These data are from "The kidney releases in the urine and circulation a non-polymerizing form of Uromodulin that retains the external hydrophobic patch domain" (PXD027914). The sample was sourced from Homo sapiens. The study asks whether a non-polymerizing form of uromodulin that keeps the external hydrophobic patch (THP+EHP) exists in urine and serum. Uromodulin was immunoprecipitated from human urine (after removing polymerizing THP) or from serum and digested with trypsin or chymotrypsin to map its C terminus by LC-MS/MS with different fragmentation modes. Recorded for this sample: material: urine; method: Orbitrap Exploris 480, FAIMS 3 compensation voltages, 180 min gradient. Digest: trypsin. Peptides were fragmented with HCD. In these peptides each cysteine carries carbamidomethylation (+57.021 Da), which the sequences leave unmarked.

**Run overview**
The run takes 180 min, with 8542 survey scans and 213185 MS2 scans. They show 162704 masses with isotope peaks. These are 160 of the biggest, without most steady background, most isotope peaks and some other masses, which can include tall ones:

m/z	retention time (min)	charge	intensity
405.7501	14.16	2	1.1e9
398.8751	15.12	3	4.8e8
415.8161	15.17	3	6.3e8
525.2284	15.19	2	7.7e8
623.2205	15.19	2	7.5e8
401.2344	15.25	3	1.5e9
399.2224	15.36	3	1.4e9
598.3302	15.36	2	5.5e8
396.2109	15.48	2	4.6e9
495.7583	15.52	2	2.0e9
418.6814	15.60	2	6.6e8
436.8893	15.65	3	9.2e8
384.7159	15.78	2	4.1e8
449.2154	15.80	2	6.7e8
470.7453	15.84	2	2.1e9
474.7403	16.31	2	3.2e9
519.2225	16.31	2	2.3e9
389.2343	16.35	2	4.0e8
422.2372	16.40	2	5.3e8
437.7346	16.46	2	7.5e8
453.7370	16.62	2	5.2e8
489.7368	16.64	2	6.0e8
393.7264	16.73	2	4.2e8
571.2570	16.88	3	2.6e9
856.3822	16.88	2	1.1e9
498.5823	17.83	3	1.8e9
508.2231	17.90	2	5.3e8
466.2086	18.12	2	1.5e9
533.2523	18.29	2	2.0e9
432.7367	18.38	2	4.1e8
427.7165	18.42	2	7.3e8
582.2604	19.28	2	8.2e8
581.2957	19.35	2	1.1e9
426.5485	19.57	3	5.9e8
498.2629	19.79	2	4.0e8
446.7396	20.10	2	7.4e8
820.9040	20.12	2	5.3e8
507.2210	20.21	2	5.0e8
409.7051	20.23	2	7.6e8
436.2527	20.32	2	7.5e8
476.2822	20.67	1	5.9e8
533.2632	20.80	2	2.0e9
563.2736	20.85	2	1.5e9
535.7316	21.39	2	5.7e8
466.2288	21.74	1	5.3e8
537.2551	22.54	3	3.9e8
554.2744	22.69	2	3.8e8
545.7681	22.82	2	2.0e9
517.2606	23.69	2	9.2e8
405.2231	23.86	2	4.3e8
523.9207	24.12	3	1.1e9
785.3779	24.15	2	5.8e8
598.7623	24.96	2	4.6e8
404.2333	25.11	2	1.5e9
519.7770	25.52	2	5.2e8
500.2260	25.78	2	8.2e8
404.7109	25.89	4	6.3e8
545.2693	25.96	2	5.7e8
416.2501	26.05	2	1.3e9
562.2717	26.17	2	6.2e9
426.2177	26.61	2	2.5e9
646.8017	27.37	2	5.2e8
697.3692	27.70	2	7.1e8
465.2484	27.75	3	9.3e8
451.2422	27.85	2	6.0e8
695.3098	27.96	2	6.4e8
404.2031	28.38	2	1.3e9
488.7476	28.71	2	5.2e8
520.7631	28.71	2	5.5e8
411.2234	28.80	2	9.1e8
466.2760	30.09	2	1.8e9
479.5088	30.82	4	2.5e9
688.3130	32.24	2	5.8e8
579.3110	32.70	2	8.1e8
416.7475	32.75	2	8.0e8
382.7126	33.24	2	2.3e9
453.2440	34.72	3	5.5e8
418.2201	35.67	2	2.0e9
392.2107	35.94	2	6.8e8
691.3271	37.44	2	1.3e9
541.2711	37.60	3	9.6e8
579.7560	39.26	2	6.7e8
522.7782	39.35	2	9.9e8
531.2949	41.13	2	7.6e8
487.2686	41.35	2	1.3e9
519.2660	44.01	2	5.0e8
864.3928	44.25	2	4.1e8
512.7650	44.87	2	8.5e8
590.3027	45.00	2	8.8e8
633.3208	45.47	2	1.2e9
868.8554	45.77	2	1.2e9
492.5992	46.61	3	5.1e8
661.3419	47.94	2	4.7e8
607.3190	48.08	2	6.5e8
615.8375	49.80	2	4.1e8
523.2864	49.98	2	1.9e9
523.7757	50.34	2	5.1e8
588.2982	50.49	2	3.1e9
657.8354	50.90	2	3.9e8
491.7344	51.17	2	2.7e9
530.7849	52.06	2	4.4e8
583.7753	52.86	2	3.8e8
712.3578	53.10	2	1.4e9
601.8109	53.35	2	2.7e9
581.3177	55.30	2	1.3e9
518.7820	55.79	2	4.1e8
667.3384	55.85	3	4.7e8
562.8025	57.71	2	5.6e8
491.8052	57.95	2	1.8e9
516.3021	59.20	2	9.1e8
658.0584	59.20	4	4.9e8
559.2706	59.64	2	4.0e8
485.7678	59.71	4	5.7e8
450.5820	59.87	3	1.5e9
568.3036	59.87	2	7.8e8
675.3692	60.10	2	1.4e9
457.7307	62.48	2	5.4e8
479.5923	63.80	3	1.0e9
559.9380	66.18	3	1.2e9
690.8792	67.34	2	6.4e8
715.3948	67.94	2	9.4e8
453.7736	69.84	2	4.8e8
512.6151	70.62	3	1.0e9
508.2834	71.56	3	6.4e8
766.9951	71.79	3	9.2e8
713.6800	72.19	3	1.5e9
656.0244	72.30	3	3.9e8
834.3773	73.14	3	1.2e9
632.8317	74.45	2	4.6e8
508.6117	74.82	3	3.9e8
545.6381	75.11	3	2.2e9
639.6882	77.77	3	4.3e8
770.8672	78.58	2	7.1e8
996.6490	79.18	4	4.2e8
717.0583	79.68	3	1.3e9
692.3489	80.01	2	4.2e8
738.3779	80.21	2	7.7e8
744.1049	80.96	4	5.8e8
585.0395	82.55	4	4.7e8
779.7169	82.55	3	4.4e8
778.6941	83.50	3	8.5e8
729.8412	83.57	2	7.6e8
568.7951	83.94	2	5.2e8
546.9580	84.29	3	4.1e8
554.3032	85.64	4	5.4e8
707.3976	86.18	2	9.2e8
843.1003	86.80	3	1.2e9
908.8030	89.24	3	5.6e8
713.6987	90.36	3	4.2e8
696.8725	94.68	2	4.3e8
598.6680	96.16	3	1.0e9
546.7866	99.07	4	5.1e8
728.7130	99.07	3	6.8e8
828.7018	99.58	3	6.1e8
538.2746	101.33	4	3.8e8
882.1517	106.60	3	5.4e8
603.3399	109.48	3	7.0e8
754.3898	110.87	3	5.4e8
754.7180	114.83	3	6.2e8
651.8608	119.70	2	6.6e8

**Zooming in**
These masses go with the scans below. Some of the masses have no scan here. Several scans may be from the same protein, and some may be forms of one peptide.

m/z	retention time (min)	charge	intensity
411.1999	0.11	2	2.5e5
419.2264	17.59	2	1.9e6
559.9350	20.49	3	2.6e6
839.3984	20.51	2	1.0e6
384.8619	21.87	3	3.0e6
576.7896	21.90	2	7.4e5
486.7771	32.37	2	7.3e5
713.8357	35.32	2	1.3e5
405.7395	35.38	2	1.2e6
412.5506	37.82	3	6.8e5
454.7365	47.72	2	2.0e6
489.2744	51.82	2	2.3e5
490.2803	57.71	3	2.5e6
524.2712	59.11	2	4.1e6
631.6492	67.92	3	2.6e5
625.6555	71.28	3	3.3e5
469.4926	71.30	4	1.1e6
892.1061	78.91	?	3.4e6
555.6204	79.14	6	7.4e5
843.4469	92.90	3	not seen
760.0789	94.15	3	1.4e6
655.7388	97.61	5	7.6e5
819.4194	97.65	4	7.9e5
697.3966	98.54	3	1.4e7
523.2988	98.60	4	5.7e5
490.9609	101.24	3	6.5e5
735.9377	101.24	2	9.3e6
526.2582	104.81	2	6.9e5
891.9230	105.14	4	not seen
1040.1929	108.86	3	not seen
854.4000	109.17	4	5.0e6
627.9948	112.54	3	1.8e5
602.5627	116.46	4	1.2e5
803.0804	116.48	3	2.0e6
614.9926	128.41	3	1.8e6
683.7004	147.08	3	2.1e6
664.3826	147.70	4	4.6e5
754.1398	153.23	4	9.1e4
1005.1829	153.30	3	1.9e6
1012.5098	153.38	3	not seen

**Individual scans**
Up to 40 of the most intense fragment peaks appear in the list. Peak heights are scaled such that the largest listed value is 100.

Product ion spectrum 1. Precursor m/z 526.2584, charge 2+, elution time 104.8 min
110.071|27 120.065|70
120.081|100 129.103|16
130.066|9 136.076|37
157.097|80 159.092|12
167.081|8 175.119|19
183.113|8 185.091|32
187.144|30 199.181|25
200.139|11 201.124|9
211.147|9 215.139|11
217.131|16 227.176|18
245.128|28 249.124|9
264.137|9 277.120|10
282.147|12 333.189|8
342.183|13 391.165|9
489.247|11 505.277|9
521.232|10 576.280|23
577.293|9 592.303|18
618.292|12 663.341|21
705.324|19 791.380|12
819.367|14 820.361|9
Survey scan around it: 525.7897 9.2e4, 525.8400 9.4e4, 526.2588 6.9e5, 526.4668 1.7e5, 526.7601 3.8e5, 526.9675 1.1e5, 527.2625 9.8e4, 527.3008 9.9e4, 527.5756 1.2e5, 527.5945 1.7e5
What each peak is:
  120.065 y1 +T
  185.091 b2 +SP
  282.147 b3 +P
  576.280 b5 +FF
  705.324 b6 +E
  819.367 b7 +N
  215.139 y2-H2O
  167.081 b2-H2O
  264.137 b3-H2O
  157.097 a2
  217.131 PF-CO internal
  245.128 PF internal
  249.124 FE-CO internal
  277.120 FE internal
  342.183 PPF internal
  489.247 PPFF internal
  618.292 PPFFE internal
  120.081 F immonium
Best hit: SPPFFENLT
ID confidence: very strong
Next best: nothing close
From: Cytoplasmic aconitate hydratase (ACO1, P21399)

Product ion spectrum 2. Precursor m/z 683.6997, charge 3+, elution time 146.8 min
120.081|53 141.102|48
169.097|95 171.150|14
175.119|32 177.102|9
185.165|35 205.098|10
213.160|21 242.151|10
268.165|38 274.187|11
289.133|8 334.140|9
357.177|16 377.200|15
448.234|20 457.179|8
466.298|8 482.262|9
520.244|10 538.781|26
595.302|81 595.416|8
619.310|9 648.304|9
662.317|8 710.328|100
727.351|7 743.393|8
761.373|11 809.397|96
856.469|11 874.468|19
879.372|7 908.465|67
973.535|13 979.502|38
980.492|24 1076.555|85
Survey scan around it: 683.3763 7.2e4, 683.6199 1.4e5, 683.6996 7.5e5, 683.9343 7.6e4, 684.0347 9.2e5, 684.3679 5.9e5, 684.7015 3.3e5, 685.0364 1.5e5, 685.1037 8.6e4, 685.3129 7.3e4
What each peak is:
  175.119 y1 +R
  377.200 y3 +AM
  448.234 y4 +A
  595.302 y5 +F
  710.328 y6 +D
  809.397 y7 +V
  908.465 y8 +V
  979.502 y9 +A
  1076.555 y10 +P
  538.781 y10++
  213.160 b2 +VI
  874.468 b8
  973.535 b9 +V
  289.133 y2-NH3
  185.165 a2
  141.102 PA-CO internal
  169.097 PA internal
  242.151 LQ internal
  268.165 VPA internal
  334.140 DFA internal
  357.177 LQD internal
  482.262 PAVVD internal
  120.081 F immonium
Best hit: VILQDFTGVPAVVDFAAMR
ID confidence: very strong
Next best: nothing close
From: Cytoplasmic aconitate hydratase (ACO1, P21399)

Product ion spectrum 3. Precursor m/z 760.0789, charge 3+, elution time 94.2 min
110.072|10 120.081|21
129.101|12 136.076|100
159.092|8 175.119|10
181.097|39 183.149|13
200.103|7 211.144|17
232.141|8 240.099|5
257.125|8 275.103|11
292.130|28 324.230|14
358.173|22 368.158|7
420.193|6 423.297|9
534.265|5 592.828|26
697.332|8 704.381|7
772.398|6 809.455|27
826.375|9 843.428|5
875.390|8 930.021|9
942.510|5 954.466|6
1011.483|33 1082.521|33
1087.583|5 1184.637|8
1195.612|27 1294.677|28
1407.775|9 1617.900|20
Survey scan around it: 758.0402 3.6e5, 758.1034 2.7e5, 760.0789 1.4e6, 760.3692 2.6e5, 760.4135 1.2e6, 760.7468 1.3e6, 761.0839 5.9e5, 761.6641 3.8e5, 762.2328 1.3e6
What each peak is:
  175.119 y1 +R
  534.265 y6
  697.332 y7 +Y
  826.375 y8 +E
  954.466 y9 +K
  1011.483 y10 +G
  1082.521 y11 +A
  1195.612 y12 +L
  1294.677 y13 +V
  1407.775 y14 +I
  704.381 y14++
  1617.900 y16 +PL
  809.455 y16++
  930.021 y19++ +AGL
  292.130 b2 +YQ
  420.193 b3 +Q
  275.103 b2-NH3
  183.149 LP-CO internal
  200.103 QA internal
  211.144 LP internal
  257.125 QQ internal
  324.230 LPL internal
  423.297 PLIV internal
  136.076 Y immonium
Best hit: YQQAGLPLIVLAGKEYGAGSSR
ID confidence: very strong
Next best: nothing close
From: Cytoplasmic aconitate hydratase (ACO1, P21399)

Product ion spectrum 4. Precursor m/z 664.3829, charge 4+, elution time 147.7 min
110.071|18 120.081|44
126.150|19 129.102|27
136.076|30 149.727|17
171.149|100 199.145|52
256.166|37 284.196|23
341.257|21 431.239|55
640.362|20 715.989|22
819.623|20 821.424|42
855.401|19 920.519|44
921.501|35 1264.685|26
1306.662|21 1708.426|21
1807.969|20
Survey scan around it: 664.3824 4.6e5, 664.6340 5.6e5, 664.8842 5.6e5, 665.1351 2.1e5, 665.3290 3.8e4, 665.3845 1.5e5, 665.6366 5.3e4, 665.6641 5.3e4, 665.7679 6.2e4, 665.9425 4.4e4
What each peak is:
  431.239 y3 +HFK
  821.424 y6 +NYI
  199.145 b2 +VV
  256.166 b3 +G
  129.102 y1-H2O
  171.149 a2
  284.196 GLI internal
  110.071 H immonium
  120.081 F immonium
  136.076 Y immonium
Best hit: VVGLIQDLKPNTIMVLVNYIHFK
ID confidence: weak
Next best: nothing close
From: Thyroxine-binding globulin (SERPINA7, P05543), if the peptide is right

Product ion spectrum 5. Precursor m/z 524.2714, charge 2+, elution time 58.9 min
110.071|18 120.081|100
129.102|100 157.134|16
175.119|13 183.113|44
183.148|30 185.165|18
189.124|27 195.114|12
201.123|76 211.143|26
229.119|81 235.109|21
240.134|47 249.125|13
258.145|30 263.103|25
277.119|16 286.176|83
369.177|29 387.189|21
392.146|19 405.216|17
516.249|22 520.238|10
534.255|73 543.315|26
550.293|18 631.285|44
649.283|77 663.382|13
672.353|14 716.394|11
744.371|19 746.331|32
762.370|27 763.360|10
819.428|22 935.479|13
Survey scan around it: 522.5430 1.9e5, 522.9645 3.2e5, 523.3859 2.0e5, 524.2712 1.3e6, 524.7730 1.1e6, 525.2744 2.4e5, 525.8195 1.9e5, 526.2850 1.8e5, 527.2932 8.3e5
What each peak is:
  189.124 y2 +LG
  286.176 y3 +P
  543.315 y5 +KE
  672.353 y6 +E
  819.428 y7 +F
  229.119 b2 +ID
  762.370 b6
  201.123 a2
  369.177 EKE-H2O internal
  387.189 EKE internal
  392.146 DFE internal
  405.216 FEK internal
  520.238 DFEK internal
  534.255 FEKE internal
  120.081 F immonium
Best hit: IDFEKEPLG
ID confidence: very strong
Next best: nothing close
From: Cytoplasmic aconitate hydratase (ACO1, P21399)

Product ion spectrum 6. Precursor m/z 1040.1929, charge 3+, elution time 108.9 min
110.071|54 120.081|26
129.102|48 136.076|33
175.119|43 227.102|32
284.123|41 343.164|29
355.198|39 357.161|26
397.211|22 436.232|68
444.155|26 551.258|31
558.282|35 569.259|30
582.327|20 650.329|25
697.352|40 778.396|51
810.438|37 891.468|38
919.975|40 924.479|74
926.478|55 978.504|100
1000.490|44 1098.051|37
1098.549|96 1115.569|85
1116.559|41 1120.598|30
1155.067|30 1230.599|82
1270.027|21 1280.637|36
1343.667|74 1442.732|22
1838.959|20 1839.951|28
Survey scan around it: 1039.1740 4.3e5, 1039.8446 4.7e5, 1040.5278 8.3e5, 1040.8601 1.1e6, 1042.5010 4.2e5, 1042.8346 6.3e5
What each peak is:
  175.119 y1 +R
  436.232 y3 +FN
  551.258 y4 +D
  650.329 y5 +V
  778.396 y6 +Q
  891.468 y7 +I
  978.504 y8 +S
  1115.569 y9 +H
  558.282 y9++
  1230.599 y10 +D
  1343.667 y11 +I
  1442.732 y12 +V
  1838.959 y16
  919.975 y16++
  1098.051 y19++ +PVC
  1155.067 y20++ +N
  343.164 b4
  569.259 b6 +PE
  697.352 b7 +K
  810.438 b8 +I
  924.479 b9 +N
  1120.598 b11 +PV
  1280.637 b12 +C
  1098.549 y9-NH3
  397.211 b8-NH3++
  227.102 PE internal
  284.123 PAD internal
  355.198 PEK internal
  357.161 PVC internal
  444.155 CPAD internal
  582.327 PEKIN internal
  110.071 H immonium
  120.081 F immonium
  1839.951 y16 13C
Best hit: LGGDPEKINPVCPADLVIDHSIQVDFNR
ID confidence: very strong
Next best: nothing close
From: Cytoplasmic aconitate hydratase (ACO1, P21399)

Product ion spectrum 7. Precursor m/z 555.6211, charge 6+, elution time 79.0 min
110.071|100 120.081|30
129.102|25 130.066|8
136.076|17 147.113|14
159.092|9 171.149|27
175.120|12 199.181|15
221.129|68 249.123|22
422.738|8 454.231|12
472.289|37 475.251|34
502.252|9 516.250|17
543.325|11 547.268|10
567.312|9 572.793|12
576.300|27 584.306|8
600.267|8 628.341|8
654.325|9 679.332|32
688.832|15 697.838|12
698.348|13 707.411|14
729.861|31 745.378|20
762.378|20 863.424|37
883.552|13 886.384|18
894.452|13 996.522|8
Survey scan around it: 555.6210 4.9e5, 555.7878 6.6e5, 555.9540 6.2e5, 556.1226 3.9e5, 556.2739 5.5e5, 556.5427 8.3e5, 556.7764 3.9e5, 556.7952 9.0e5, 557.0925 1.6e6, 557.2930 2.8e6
What each peak is:
  147.113 y1 +K
  707.411 y6
  422.738 y7++ +H
  729.861 y12++
  572.793 b10++
  129.102 y1-H2O
  745.378 b13-H2O++
  110.071 H immonium
  136.076 Y immonium
Best hit: LPDERGPLEHLYSLHIPNCDKHGLYNLK
ID confidence: weak
Next best: nothing close
From: Insulin-like growth factor-binding protein 2 (IGFBP2, P18065), if the peptide is right

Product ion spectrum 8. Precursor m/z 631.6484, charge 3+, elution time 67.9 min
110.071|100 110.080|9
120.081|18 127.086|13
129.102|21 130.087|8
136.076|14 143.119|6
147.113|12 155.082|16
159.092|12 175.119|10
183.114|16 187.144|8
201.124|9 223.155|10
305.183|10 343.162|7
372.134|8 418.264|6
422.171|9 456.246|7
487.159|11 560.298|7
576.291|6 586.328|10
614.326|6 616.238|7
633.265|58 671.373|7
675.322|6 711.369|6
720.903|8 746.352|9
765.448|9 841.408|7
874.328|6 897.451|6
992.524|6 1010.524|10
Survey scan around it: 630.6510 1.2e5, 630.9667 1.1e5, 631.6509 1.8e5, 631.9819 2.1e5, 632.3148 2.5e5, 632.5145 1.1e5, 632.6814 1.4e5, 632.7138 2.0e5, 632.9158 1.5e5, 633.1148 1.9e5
What each peak is:
  147.113 y1 +K
  422.171 y3 +CD
  633.265 y5 +PN
  746.352 y6 +I
  155.082 b2 +GP
  897.451 b8
  1010.524 b9 +L
  129.102 y1-H2O
  130.087 y1-NH3
  616.238 y5-NH3
  992.524 b9-H2O
  127.086 a2
  183.114 SL-H2O internal
  201.124 SL internal
  372.134 PNC internal
  487.159 PNCD internal
  110.071 H immonium
  136.076 Y immonium
Best hit: GPLEHLYSLHIPNCDK
ID confidence: strong
Next best: nothing close
From: Insulin-like growth factor-binding protein 2 (IGFBP2, P18065)

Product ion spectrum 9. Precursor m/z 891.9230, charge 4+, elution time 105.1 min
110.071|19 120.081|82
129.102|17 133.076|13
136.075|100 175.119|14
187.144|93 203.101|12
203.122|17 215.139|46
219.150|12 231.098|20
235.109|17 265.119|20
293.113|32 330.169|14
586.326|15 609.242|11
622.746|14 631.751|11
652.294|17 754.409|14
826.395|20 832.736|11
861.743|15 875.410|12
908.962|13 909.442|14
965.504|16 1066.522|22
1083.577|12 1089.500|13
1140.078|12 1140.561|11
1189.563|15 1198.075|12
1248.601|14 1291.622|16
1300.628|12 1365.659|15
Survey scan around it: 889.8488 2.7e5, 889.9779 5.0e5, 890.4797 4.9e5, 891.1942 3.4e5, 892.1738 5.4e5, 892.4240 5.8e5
What each peak is:
  652.294 y5
  1089.500 y9
  908.962 y16++
  965.504 y17++ +I
  1066.522 y19++ +SN(deam)
  1291.622 y23++
  215.139 b2 +TL
  129.102 y1-H2O
  187.144 a2
  203.101 ET-CO internal
  231.098 ET internal
  235.109 FS internal
  265.119 YE-CO internal
  293.113 YE internal
  330.169 TEV internal
  110.071 H immonium
  120.081 F immonium
  136.075 Y immonium
Best hit: TLYETEVFSTDFSN(deam)ISAAKQEINSHVEM(ox)QTK
ID confidence: very weak
Next best: TLYETEVFSTDFSNISAAKQ(deam)EINSHVEM(ox)QTK [very weak]
The fragments leave the site open.
From: Thyroxine-binding globulin (SERPINA7, P05543), if the peptide is right

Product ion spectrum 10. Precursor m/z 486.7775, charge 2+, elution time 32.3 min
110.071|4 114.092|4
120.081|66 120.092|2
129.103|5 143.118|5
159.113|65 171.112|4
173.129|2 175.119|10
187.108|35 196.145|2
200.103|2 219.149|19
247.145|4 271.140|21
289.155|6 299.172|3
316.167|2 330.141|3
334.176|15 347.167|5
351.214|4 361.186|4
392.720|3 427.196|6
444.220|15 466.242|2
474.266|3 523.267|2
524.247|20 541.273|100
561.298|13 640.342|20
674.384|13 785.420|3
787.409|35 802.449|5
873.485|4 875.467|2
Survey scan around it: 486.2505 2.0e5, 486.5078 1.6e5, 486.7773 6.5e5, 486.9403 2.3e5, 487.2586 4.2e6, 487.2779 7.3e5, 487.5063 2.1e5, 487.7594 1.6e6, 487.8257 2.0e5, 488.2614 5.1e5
What each peak is:
  175.119 y1 +R
  361.186 y3 +AD
  474.266 y4 +I
  561.298 y5 +S
  674.384 y6 +L
  802.449 y7 +Q
  873.485 y8 +A
  171.112 b2 +VA
  299.172 b3 +Q
  785.420 y7-NH3
  392.720 y7-H2O++
  143.118 a2
Best hit: VAQLSIADR
ID confidence: strong
Next best: nothing close
From: Cytoplasmic aconitate hydratase (ACO1, P21399)

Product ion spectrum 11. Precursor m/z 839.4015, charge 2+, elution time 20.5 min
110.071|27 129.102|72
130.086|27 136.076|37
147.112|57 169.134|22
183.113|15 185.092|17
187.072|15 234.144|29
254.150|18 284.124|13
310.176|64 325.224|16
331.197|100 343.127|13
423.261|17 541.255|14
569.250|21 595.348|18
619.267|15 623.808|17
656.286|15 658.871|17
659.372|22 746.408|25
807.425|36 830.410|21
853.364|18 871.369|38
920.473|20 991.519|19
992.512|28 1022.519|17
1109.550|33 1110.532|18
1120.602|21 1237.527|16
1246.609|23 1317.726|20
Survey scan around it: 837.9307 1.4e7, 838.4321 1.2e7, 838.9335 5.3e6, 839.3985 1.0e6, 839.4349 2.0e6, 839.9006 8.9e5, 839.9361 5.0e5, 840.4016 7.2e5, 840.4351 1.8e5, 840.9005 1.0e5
What each peak is:
  147.112 y1 +K
  310.176 y2 +Y
  423.261 y3 +L
  595.348 y5 +AT
  807.425 y7 +PN(deam)
  1022.519 y9 +SQ
  1109.550 y10 +S
  1246.609 y11 +H
  623.808 y11++
  569.250 b5
  656.286 b6 +S
  871.369 b8 +SQ
  129.102 y1-H2O
  130.086 y1-NH3
  183.113 b2-H2O
  254.150 b3-H2O
  853.364 b8-H2O
  1237.527 b12-H2O
  619.267 b12-H2O++
  541.255 a5
  187.072 N(deam)A internal
  284.124 PN(deam)A internal
  110.071 H immonium
  136.076 Y immonium
Best hit: VTACHSSQPN(deam)ATLYK
ID confidence: very strong
Next best: nothing close
From: Thyroxine-binding globulin (SERPINA7, P05543)

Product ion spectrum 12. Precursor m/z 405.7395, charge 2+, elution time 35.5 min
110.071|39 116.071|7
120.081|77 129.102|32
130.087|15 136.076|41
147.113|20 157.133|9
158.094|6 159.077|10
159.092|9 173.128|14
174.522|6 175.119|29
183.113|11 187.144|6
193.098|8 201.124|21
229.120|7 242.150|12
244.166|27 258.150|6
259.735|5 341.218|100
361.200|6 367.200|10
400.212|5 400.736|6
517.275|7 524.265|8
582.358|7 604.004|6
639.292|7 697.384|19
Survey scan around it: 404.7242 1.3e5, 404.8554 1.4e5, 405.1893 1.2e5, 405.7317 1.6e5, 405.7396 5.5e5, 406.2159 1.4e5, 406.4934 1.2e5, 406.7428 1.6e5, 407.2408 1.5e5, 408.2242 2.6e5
What each peak is:
  147.113 y1 +K
  244.166 y2 +P
  341.218 y3 +P
  582.358 y5 +LQ
  697.384 y6 +D
  229.120 b2 +LD
  129.102 y1-H2O
  130.087 y1-NH3
  201.124 a2
Best hit: LDLQPPK
ID confidence: very strong
Next best: nothing close
From: Cytoplasmic aconitate hydratase (ACO1, P21399)

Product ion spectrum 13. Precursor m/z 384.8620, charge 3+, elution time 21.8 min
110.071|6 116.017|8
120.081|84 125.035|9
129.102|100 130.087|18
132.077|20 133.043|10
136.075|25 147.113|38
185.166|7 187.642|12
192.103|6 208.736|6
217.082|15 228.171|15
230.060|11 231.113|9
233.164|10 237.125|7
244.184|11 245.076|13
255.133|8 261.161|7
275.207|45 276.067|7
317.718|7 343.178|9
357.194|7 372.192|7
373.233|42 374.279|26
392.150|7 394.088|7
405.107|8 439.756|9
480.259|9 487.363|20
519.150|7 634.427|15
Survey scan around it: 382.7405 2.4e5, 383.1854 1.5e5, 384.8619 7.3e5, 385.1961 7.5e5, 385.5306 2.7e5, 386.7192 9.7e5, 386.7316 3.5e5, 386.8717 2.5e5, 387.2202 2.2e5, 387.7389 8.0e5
What each peak is:
  147.113 y1 +K
  275.207 y2 +K
  374.279 y3 +V
  187.642 y3++
  487.363 y4 +L
  244.184 y4++
  634.427 y5 +F
  317.718 y5++
  439.756 y7++ +DE
  519.150 b4
  129.102 y1-H2O
  130.087 y1-NH3
  373.233 y6-H2O++
  217.082 DE-CO internal
  228.171 VK internal
  233.164 FL-CO internal
  245.076 DE internal
  261.161 FL internal
  276.067 CD internal
  405.107 CDE internal
  120.081 F immonium
  133.043 C(cam) immonium
Best hit: NCDEFLVKK
ID confidence: very strong
Next best: nothing close
From: Cytoplasmic aconitate hydratase (ACO1, P21399)

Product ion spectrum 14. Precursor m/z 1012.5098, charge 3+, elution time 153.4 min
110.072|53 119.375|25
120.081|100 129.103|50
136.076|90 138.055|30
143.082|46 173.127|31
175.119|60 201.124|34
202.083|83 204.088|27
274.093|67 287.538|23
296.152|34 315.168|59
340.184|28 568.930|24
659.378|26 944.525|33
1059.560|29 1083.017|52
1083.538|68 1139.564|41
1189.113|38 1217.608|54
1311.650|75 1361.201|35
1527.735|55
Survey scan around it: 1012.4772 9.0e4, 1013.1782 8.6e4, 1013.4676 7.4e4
What each peak is:
  175.119 y1 +R
  944.525 y9
  1059.560 y10 +D
  1527.735 y15
  1083.017 y20++
  1139.564 y21++ +I
  1189.113 y22++ +V
  1217.608 y23++ +G
  1311.650 y25++ +GM
  1361.201 y26++ +V
  202.083 b2 +SN
  315.168 b3 +L
  136.076 Y immonium
Best hit: SNLVGMGVIPLEYLPGENADALGLTGQER + a sodium ion in place of a proton (+21.982 Da) (site open)
ID confidence: weak
Next best: nothing close
From: Cytoplasmic aconitate hydratase (ACO1, P21399), if the peptide is right

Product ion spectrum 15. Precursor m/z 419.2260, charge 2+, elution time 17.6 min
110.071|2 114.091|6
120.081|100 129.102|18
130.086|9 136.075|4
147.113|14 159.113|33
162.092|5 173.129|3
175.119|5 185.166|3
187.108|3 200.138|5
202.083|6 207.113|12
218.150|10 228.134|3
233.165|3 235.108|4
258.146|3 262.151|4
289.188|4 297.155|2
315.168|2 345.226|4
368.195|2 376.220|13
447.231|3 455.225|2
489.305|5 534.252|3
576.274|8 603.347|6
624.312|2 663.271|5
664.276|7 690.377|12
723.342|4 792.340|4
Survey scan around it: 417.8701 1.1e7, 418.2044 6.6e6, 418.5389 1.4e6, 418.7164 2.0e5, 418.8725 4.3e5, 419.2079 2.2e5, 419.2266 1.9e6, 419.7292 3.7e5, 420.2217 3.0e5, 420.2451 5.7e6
What each peak is:
  147.113 y1 +K
  218.150 y2 +A
  289.188 y3 +A
  376.220 y4 +S
  489.305 y5 +I
  603.347 y6 +N
  690.377 y7 +S
  235.108 b2 +FS
  129.102 y1-H2O
  130.086 y1-NH3
  200.138 y2-H2O
  207.113 a2
  202.083 SN internal
  228.134 NI internal
  297.155 SNI-H2O internal
  315.168 SNI internal
  120.081 F immonium
Best hit: FSNISAAK
ID confidence: very strong
Next best: nothing close
From: Thyroxine-binding globulin (SERPINA7, P05543) (or a close relative)

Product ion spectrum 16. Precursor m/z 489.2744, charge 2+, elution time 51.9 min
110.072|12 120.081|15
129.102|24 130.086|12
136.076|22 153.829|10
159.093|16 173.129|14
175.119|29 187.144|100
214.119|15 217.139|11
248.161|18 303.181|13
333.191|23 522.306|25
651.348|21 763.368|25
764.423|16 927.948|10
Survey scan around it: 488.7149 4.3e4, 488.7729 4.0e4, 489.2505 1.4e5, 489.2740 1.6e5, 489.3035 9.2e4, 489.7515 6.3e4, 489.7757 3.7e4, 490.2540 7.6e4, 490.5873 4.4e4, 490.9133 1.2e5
What each peak is:
  175.119 y1 +R
  522.306 y4 +YLA
  651.348 y5 +E
  764.423 y6 +L
  214.119 b2 +VN
  136.076 Y immonium
Best hit: VNLEYLAR
ID confidence: very strong
Next best: nothing close
From: Cytoplasmic aconitate hydratase (ACO1, P21399)

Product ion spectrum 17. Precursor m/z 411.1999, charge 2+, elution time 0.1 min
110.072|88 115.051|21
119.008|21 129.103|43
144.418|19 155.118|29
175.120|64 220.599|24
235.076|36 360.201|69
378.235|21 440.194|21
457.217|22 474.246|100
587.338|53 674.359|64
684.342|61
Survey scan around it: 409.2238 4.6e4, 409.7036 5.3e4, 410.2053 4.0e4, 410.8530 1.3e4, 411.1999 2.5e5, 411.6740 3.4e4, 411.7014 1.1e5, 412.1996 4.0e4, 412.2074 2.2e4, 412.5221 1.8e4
What each peak is:
  175.120 y1 +R
  360.201 y3 +GQ
  474.246 y4 +N
  674.359 y6 +SL
  235.076 b2 +M(ox)S
  457.217 y4-NH3
Best hit: M(ox)SLNGQR
ID confidence: very strong
Next best: nothing close
From: Insulin-like growth factor-binding protein 2 (IGFBP2, P18065)

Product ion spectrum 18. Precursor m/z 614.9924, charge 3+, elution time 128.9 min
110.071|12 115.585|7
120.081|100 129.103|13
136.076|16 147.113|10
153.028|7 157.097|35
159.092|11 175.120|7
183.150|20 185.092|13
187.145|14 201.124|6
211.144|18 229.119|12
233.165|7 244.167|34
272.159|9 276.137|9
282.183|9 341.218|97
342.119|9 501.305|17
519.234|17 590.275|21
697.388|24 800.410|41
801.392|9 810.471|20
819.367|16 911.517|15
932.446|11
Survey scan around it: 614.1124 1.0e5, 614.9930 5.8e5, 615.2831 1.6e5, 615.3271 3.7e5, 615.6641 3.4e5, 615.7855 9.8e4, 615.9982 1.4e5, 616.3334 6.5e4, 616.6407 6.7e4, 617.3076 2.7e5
Against scan 1, the neutral mass is about 791.45 Da heavier. Shared peaks include that scan's b2 and b7. Shifted by that mass: that scan's y1 to 911.517 (y8 here).
What each peak is:
  147.113 y1 +K
  244.167 y2 +P
  341.218 y3 +P
  697.388 y6 +DLQ
  810.471 y7 +L
  911.517 y8 +T
  185.092 b2 +SP
  819.367 b7
  932.446 b8 +L
  129.103 y1-H2O
  157.097 a2
  201.124 LD-CO internal
  229.119 LD internal
  120.081 F immonium
Best hit: SPPFFENLTLDLQPPK
ID confidence: very strong
Next best: nothing close
From: Cytoplasmic aconitate hydratase (ACO1, P21399)

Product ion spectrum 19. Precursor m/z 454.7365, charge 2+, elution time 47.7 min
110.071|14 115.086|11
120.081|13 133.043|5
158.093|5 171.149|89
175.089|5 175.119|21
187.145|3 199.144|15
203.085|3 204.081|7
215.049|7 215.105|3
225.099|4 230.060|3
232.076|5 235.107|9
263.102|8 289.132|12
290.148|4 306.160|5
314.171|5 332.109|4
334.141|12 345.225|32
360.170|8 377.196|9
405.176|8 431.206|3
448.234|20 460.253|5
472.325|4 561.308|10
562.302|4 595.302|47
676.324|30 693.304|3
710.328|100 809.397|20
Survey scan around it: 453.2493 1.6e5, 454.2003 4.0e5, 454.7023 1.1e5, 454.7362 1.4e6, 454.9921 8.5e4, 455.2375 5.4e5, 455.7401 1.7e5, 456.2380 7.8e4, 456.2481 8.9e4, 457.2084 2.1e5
Compared with scan 2, this peptide measures about 1140.62 Da lighter. Recurring here: scan 2's y1, y3, y4, y5, y6 and y7.
What each peak is:
  175.119 y1 +R
  306.160 y2 +M
  377.196 y3 +A
  448.234 y4 +A
  595.302 y5 +F
  710.328 y6 +D
  809.397 y7 +V
  199.144 b2 +VV
  314.171 b3 +D
  158.093 y1-NH3
  289.132 y2-NH3
  360.170 y3-NH3
  431.206 y4-NH3
  693.304 y6-NH3
  171.149 a2
  175.089 AM-CO internal
  203.085 AM internal
  215.105 VD internal
  235.107 DF-CO internal
  263.102 DF internal
  290.148 FAA internal
  334.141 DFA internal
  405.176 DFAA internal
  120.081 F immonium
Best hit: VVDFAAMR
ID confidence: very strong
Next best: nothing close
From: Cytoplasmic aconitate hydratase (ACO1, P21399)

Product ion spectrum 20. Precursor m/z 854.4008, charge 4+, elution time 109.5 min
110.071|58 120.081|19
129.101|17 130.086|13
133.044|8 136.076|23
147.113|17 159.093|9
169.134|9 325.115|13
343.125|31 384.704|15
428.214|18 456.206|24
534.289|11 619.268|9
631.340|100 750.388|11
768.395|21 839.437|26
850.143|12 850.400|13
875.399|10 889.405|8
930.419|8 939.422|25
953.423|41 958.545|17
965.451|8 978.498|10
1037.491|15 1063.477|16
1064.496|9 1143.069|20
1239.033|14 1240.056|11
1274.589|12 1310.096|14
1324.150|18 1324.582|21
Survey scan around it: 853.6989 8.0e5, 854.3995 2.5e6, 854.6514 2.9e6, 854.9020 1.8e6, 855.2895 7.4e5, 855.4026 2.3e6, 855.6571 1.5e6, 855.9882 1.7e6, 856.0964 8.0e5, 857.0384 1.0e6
What each peak is: nothing assigned
Best hit: unidentified

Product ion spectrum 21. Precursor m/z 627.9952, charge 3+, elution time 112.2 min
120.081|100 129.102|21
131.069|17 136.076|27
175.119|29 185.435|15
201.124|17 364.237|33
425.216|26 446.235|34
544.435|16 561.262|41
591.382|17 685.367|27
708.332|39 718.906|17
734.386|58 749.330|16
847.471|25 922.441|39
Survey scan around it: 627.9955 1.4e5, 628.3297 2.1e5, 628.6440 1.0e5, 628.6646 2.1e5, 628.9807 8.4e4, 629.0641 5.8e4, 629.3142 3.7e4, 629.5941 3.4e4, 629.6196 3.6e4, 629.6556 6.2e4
What each peak is:
  175.119 y1 +R
  446.235 y4 +AAE
  561.262 y5 +D
  708.332 y6 +F
  922.441 y8 +DV
  364.237 b3 +IHL
  734.386 b7
  847.471 b8 +I
  120.081 F immonium
Best hit: IHLPSGEILDVFDAAER
ID confidence: very strong
Next best: nothing close
From: Cytoplasmic aconitate hydratase (ACO1, P21399)

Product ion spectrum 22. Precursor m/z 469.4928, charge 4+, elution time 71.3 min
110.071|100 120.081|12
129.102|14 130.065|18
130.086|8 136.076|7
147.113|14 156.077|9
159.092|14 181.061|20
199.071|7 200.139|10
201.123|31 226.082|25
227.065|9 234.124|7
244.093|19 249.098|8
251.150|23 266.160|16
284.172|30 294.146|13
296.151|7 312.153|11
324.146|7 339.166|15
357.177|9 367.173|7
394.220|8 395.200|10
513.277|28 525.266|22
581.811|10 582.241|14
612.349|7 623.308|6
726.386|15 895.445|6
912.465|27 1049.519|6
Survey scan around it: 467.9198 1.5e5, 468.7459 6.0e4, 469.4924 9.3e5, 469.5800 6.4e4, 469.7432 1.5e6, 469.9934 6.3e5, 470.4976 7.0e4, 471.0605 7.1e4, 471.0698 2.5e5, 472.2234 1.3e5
What each peak is:
  147.113 y1 +K
  284.172 y2 +H
  513.277 y4 +TQ
  612.349 y5 +V
  726.386 y6 +N
  912.465 y7 +W
  1049.519 y8 +H
  525.266 y8++
  581.811 y9++ +L
  244.093 b2 +QD
  357.177 b3 +I
  129.102 y1-H2O
  130.086 y1-NH3
  266.160 y2-H2O
  394.220 y3-H2O
  395.200 y3-NH3
  895.445 y7-NH3
  226.082 b2-H2O
  227.065 b2-NH3
  339.166 b3-H2O
  582.241 b5-H2O
  623.308 b10-H2O++
  201.123 VT internal
  251.150 LH internal
  296.151 HW-CO internal
  324.146 HW internal
  367.173 TQH internal
  110.071 H immonium
  159.092 W immonium
Best hit: QDIENILHWNVTQHK
ID confidence: very strong
Next best: nothing close
From: Cytoplasmic aconitate hydratase (ACO1, P21399)

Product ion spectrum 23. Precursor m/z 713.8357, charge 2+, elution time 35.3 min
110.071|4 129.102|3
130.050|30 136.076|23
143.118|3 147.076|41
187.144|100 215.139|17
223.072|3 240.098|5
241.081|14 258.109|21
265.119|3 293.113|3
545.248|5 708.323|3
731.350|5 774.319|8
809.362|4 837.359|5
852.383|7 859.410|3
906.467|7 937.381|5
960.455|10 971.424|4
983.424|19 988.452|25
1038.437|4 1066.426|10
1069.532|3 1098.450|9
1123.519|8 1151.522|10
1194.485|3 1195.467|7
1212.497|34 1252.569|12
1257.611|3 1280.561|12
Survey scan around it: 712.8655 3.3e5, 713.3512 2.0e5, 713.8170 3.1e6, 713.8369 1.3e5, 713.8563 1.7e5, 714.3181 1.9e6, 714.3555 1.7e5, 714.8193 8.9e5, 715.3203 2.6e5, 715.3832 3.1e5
What each peak is: nothing assigned
Best hit: no reliable match

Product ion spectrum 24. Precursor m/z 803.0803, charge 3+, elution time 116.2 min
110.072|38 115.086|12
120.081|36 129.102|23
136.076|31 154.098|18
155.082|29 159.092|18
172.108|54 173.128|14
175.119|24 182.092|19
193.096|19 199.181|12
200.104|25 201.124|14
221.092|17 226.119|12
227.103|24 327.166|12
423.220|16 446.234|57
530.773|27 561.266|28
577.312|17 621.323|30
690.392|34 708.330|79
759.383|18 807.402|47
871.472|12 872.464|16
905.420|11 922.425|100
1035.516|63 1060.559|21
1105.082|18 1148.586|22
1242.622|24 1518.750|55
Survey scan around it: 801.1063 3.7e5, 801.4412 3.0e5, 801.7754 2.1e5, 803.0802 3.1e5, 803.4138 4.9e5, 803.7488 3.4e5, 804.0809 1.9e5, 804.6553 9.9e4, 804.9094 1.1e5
Compared with scan 21, the neutral mass is about 525.26 Da heavier. The peaks in common include that scan's y1, y4, y5, y6 and y8.
What each peak is:
  175.119 y1 +R
  446.234 y4 +AAE
  561.266 y5 +D
  708.330 y6 +F
  807.402 y7 +V
  922.425 y8 +D
  1035.516 y9 +L
  1148.586 y10 +I
  1518.750 y14
  200.104 b2 +QA
  182.092 b2-H2O
  759.383 b7-NH3
  871.472 b8-H2O
  872.464 b8-NH3
  1242.622 b12-NH3
  621.323 b12-H2O++
  172.108 a2
  226.119 PQ internal
  327.166 PQT internal
  577.312 PQTIH internal
  690.392 PQTIHL internal
  110.072 H immonium
  120.081 F immonium
Best hit: QAPQTIHLPSGEILDVFDAAER
ID confidence: strong
Next best: nothing close
From: Cytoplasmic aconitate hydratase (ACO1, P21399)

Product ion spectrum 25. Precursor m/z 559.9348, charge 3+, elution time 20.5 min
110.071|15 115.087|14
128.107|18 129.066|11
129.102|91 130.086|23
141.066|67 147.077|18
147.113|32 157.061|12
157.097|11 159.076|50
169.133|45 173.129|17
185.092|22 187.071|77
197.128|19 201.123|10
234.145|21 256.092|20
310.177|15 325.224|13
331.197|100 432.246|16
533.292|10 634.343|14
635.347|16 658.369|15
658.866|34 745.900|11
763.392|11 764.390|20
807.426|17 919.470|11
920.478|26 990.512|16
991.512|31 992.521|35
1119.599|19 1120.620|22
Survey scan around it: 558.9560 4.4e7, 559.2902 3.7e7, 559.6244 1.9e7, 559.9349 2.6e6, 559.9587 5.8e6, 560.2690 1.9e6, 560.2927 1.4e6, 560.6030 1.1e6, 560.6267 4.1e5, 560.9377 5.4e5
Same neutral mass as scan 11, at another charge and at about the same time. Shared peaks include scan 11's y1, y2 and y7.
What each peak is:
  147.113 y1 +K
  310.177 y2 +Y
  807.426 y7
  201.123 b2 +VT
  129.102 y1-H2O
  130.086 y1-NH3
  147.077 y2-NH3++
  173.129 a2
  110.071 H immonium
Best hit: VTACHSSQPN(deam)ATLYK
ID confidence: moderate
Next best: nothing close
From: Thyroxine-binding globulin (SERPINA7, P05543), if the peptide is right

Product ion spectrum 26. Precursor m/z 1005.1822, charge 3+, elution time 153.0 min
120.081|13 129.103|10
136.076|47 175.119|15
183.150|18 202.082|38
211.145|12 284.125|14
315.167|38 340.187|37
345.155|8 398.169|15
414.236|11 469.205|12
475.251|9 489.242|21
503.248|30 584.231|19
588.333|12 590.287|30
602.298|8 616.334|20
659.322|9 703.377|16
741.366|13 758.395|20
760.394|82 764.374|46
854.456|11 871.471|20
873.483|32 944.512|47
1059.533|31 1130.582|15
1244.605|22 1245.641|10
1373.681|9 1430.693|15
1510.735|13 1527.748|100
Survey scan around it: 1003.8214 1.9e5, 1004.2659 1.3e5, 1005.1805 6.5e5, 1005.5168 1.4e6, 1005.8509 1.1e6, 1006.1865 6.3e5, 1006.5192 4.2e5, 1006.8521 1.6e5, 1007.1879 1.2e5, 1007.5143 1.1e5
What each peak is:
  175.119 y1 +R
  489.242 y4 +GQE
  590.287 y5 +T
  703.377 y6 +L
  760.394 y7 +G
  873.483 y8 +L
  944.512 y9 +A
  1059.533 y10 +D
  1130.582 y11 +A
  1244.605 y12 +N
  1373.681 y13 +E
  1430.693 y14 +G
  1527.748 y15 +P
  764.374 y15++
  202.082 b2 +SN
  315.167 b3 +L
  414.236 b4 +V
  602.298 b6 +GM
  659.322 b7 +G
  758.395 b8 +V
  871.471 b9 +I
  1510.735 y15-NH3
  741.366 b8-NH3
  854.456 b9-NH3
  183.150 IP-CO internal
  211.145 IP internal
  284.125 PGE internal
  340.187 PLE internal
  398.169 PGEN internal
  469.205 PGENA internal
  503.248 PLEY internal
  584.231 PGENAD internal
  616.334 PLEYL internal
  136.076 Y immonium
Best hit: SNLVGMGVIPLEYLPGENADALGLTGQER
ID confidence: very strong
Next best: nothing close
From: Cytoplasmic aconitate hydratase (ACO1, P21399)

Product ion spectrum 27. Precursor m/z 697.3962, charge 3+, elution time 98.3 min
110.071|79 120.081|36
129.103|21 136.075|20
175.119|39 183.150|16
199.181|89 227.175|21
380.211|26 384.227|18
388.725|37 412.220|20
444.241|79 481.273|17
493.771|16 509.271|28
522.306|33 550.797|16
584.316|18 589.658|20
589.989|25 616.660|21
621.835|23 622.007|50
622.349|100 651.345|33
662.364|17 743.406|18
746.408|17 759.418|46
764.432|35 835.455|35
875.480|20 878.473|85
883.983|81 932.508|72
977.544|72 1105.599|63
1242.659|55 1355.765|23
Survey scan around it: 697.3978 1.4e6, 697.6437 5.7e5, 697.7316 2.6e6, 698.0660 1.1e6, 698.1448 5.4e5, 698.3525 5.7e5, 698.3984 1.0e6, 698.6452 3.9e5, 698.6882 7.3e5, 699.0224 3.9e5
Relative to scan 16, this peptide measures about 1112.63 Da heavier. Recurring here: scan 16's y1, y4, y5 and y6.
What each peak is:
  175.119 y1 +R
  522.306 y4 +YLA
  651.345 y5 +E
  764.432 y6 +L
  878.473 y7 +N
  977.544 y8 +V
  1105.599 y9 +Q
  1242.659 y10 +H
  621.835 y10++
  835.455 y15++
  883.983 y16++ +P
  589.658 y16+++
  932.508 y17++ +P
  622.007 y17+++
  227.175 b2 +II
  622.349 b7
  199.181 a2
  412.220 PGSGI internal
  509.271 PPGSGI internal
  110.071 H immonium
  136.075 Y immonium
  589.989 y16+++ 13C
Best hit: IIPPGSGIIHQVNLEYLAR
ID confidence: very strong
Next best: nothing close
From: Cytoplasmic aconitate hydratase (ACO1, P21399)

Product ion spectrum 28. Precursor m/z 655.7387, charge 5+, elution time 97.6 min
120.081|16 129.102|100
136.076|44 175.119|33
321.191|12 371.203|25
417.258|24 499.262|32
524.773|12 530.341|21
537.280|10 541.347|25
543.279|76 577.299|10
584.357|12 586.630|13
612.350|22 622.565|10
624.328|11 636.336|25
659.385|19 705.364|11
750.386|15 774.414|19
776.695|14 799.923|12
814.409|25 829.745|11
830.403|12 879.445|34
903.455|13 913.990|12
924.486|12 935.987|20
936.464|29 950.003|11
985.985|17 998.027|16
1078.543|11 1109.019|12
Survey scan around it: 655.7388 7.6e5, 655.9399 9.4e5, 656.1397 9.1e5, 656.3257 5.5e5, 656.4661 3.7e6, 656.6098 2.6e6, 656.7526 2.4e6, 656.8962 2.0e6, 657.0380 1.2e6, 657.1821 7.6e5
Against scan 6, this peptide measures about 156.10 Da heavier. Shared peaks include scan 6's b9 and y1. Moved by the same mass, divided by the ion's charge: scan 6's y9++ to 636.336 (y10++ here), y16++ to 998.027 (y17++ here).
What each peak is:
  175.119 y1 +R
  636.336 y10++
  750.386 y12++ +ID
  799.923 y13++ +V
  913.990 y15++ +DL
  998.027 y17++ +PA
  924.486 b9
  830.403 b16-NH3++
  879.445 b17-H2O++
  935.987 b18-H2O++
  936.464 b18-NH3++
  120.081 F immonium
Best hit: LGGDPEKINPVCPADLVIDHSIQVDFNRR
ID confidence: strong
Next best: nothing close
From: Cytoplasmic aconitate hydratase (ACO1, P21399)

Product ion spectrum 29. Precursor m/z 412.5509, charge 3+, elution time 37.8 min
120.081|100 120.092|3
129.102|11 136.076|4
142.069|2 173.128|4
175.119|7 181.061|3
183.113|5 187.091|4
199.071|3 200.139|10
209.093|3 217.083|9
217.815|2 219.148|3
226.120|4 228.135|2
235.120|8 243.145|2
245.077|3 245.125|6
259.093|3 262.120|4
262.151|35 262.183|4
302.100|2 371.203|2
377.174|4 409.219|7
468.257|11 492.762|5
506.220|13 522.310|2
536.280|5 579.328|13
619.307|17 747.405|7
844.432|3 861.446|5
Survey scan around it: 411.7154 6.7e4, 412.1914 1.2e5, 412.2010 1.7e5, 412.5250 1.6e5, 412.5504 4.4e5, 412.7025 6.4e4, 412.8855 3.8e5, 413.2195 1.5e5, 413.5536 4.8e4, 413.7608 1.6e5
What each peak is:
  175.119 y1 +R
  262.151 y2 +S
  377.174 y3 +D
  506.220 y4 +E
  619.307 y5 +L
  747.405 y6 +K
  861.446 y7 +N
  262.120 b2 +FN
  245.125 y2-NH3
  536.280 y9-NH3++
  200.139 NL-CO internal
  217.083 ED-CO internal
  228.135 NL internal
  243.145 NK internal
  245.077 ED internal
  120.081 F immonium
Best hit: FNLNKLEDSR
ID confidence: very strong
Next best: nothing close
From: Cytoplasmic aconitate hydratase (ACO1, P21399)

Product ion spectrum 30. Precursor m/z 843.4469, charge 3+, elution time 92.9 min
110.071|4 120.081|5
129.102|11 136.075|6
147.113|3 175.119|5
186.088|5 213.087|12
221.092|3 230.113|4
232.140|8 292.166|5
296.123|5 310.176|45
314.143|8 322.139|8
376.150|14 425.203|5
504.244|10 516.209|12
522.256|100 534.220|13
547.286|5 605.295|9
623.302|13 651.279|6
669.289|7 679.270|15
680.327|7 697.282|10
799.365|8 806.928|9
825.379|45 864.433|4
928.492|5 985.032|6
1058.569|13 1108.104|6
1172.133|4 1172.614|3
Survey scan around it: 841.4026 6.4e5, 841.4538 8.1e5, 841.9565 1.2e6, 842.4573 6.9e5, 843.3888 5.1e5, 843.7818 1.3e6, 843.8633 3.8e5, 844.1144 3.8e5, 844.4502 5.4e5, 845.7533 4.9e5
What each peak is:
  175.119 y1 +R
  806.928 y13++
  864.433 y14++ +D
  928.492 y15++ +K
  985.032 y16++ +L
  1058.569 y17++ +F
  1108.104 y18++ +V
  1172.133 y19++ +Q
  186.088 b2 +GQ
  314.143 b3 +Q
  120.081 F immonium
Best hit: GQQVFLKDIWPTRDEIQAVER
ID confidence: strong
Next best: nothing close
From: Cytoplasmic aconitate hydratase (ACO1, P21399)

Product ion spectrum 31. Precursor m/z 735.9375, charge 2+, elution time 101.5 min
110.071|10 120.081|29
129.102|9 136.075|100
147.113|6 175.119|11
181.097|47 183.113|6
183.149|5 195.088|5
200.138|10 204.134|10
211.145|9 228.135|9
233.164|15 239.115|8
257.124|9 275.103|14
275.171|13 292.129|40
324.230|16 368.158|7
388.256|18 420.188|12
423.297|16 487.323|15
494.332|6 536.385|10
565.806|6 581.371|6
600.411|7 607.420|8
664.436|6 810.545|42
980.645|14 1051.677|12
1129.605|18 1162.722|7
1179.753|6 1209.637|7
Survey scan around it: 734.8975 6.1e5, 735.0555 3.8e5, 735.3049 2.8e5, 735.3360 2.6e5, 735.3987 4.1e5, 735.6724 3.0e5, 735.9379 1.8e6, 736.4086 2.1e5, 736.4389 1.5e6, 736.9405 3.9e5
Against scan 3, this peptide measures about 807.35 Da lighter. Recurring here: scan 3's b2 and b3. Moved by the same mass: scan 3's y9 to 147.113 (y1 here), y10 to 204.134 (y2 here), y11 to 275.171 (y3 here), y12 to 388.256 (y4 here), y13 to 487.323 (y5 here).
What each peak is:
  147.113 y1 +K
  204.134 y2 +G
  275.171 y3 +A
  388.256 y4 +L
  487.323 y5 +V
  600.411 y6 +I
  810.545 y8 +PL
  980.645 y10 +GL
  1051.677 y11 +A
  1179.753 y12 +Q
  292.129 b2 +YQ
  420.188 b3 +Q
  129.102 y1-H2O
  1162.722 y12-NH3
  275.103 b2-NH3
  183.149 LP-CO internal
  211.145 LP internal
  257.124 QQ internal
  324.230 LPL internal
  423.297 PLIV internal
  607.420 PLIVLA internal
  136.075 Y immonium
Best hit: YQQAGLPLIVLAGK
ID confidence: very strong
Next best: nothing close
From: Cytoplasmic aconitate hydratase (ACO1, P21399)

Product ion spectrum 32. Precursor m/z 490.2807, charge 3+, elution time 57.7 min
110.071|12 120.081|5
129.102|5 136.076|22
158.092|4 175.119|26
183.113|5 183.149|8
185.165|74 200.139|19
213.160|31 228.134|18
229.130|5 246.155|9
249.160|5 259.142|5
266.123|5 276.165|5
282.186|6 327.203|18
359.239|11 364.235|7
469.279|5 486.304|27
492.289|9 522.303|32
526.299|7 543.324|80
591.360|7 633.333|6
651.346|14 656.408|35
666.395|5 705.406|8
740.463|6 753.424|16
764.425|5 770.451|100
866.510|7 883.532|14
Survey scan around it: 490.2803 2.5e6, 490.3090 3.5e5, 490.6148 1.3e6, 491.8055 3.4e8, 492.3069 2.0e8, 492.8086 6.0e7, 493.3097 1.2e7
Compared with scan 16, this peptide measures about 491.29 Da heavier. Recurring here: that scan's y1, y4, y5 and y6. Shifted by that mass: scan 16's b2 to 705.406 (b6 here).
What each peak is:
  175.119 y1 +R
  246.155 y2 +A
  359.239 y3 +L
  522.303 y4 +Y
  651.346 y5 +E
  764.425 y6 +L
  364.235 b3 +IIH
  492.289 b4 +Q
  591.360 b5 +V
  705.406 b6 +N
  158.092 y1-NH3
  229.130 y2-NH3
  633.333 y5-H2O
  327.203 VNL internal
  110.071 H immonium
  136.076 Y immonium
Best hit: IIHQVNLEYLAR
ID confidence: very strong
Next best: nothing close
From: Cytoplasmic aconitate hydratase (ACO1, P21399)

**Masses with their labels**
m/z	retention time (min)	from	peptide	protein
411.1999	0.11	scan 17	M(ox)SLNGQR	IGFBP2
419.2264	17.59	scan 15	FSNISAAK	SERPINA7 (or a close relative)
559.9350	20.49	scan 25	VTACHSSQPN(deam)ATLYK (uncertain)	SERPINA7, if the peptide is right
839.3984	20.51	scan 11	VTACHSSQPN(deam)ATLYK	SERPINA7
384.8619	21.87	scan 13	NCDEFLVKK	ACO1
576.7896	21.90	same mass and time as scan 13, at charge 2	NCDEFLVKK	ACO1
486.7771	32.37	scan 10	VAQLSIADR	ACO1
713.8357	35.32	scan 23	unlabelled	-
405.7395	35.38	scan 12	LDLQPPK	ACO1
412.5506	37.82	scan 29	FNLNKLEDSR	ACO1
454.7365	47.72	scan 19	VVDFAAMR	ACO1
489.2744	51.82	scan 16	VNLEYLAR	ACO1
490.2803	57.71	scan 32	IIHQVNLEYLAR	ACO1
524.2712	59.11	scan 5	IDFEKEPLG	ACO1
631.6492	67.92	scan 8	GPLEHLYSLHIPNCDK	IGFBP2
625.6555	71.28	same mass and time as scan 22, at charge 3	QDIENILHWNVTQHK	ACO1
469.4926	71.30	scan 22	QDIENILHWNVTQHK	ACO1
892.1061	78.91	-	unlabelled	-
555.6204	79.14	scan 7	LPDERGPLEHLYSLHIPNCDKHGLYNLK (uncertain)	IGFBP2, if the peptide is right
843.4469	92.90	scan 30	GQQVFLKDIWPTRDEIQAVER	ACO1
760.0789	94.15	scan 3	YQQAGLPLIVLAGKEYGAGSSR	ACO1
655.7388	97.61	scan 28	LGGDPEKINPVCPADLVIDHSIQVDFNRR	ACO1
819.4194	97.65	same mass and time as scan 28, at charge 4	LGGDPEKINPVCPADLVIDHSIQVDFNRR	ACO1
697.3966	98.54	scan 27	IIPPGSGIIHQVNLEYLAR	ACO1
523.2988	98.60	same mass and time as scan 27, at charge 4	IIPPGSGIIHQVNLEYLAR	ACO1
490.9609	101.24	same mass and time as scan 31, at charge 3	YQQAGLPLIVLAGK	ACO1
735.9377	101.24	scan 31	YQQAGLPLIVLAGK	ACO1
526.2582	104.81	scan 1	SPPFFENLT	ACO1
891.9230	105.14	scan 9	TLYETEVFSTDFSN(deam)ISAAKQEINSHVEM(ox)QTK (only a guess)	SERPINA7, if the peptide is right
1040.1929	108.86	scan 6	LGGDPEKINPVCPADLVIDHSIQVDFNR	ACO1
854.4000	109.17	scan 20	unlabelled	-
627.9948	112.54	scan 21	IHLPSGEILDVFDAAER	ACO1
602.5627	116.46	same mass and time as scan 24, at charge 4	QAPQTIHLPSGEILDVFDAAER	ACO1
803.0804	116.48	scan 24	QAPQTIHLPSGEILDVFDAAER	ACO1
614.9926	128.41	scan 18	SPPFFENLTLDLQPPK	ACO1
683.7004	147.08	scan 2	VILQDFTGVPAVVDFAAMR	ACO1
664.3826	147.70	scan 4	VVGLIQDLKPNTIMVLVNYIHFK (uncertain)	SERPINA7, if the peptide is right
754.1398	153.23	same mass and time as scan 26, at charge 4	SNLVGMGVIPLEYLPGENADALGLTGQER	ACO1
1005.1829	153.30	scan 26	SNLVGMGVIPLEYLPGENADALGLTGQER	ACO1
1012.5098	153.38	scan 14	SNLVGMGVIPLEYLPGENADALGLTGQER + a sodium ion in place of a proton (+21.982 Da) (site open) (only a guess)	ACO1, if the peptide is right

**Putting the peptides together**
- Scans 1, 2, 3, 5, 6, 10, 12, 13, 16, 18, 19, 21, 22, 24, 26, 27, 28, 29, 30, 31 and 32: 21 peptides of Cytoplasmic aconitate hydratase (ACO1, P21399). These scans cover residues 22-31, 49-72, 83-101, 107-135, 169-187, 285-293, 568-576, 581-601, 645-660, 737-780 and 806-834 of its 889 residues. Scan 14 may belong here too.
- Scans 8 and 17: 2 peptides of Insulin-like growth factor-binding protein 2 (IGFBP2, P18065). These scans cover residues 248-263 and 274-280 of its 325 residues. Scan 7 may belong here too.
- Scans 11 and 15: 2 peptides of Thyroxine-binding globulin (SERPINA7, P05543). These scans cover residues 27-41 and 163-170 of its 415 residues. 1 of the peptides could also come from a close relative. Scans 4, 9 and 25 may belong here too.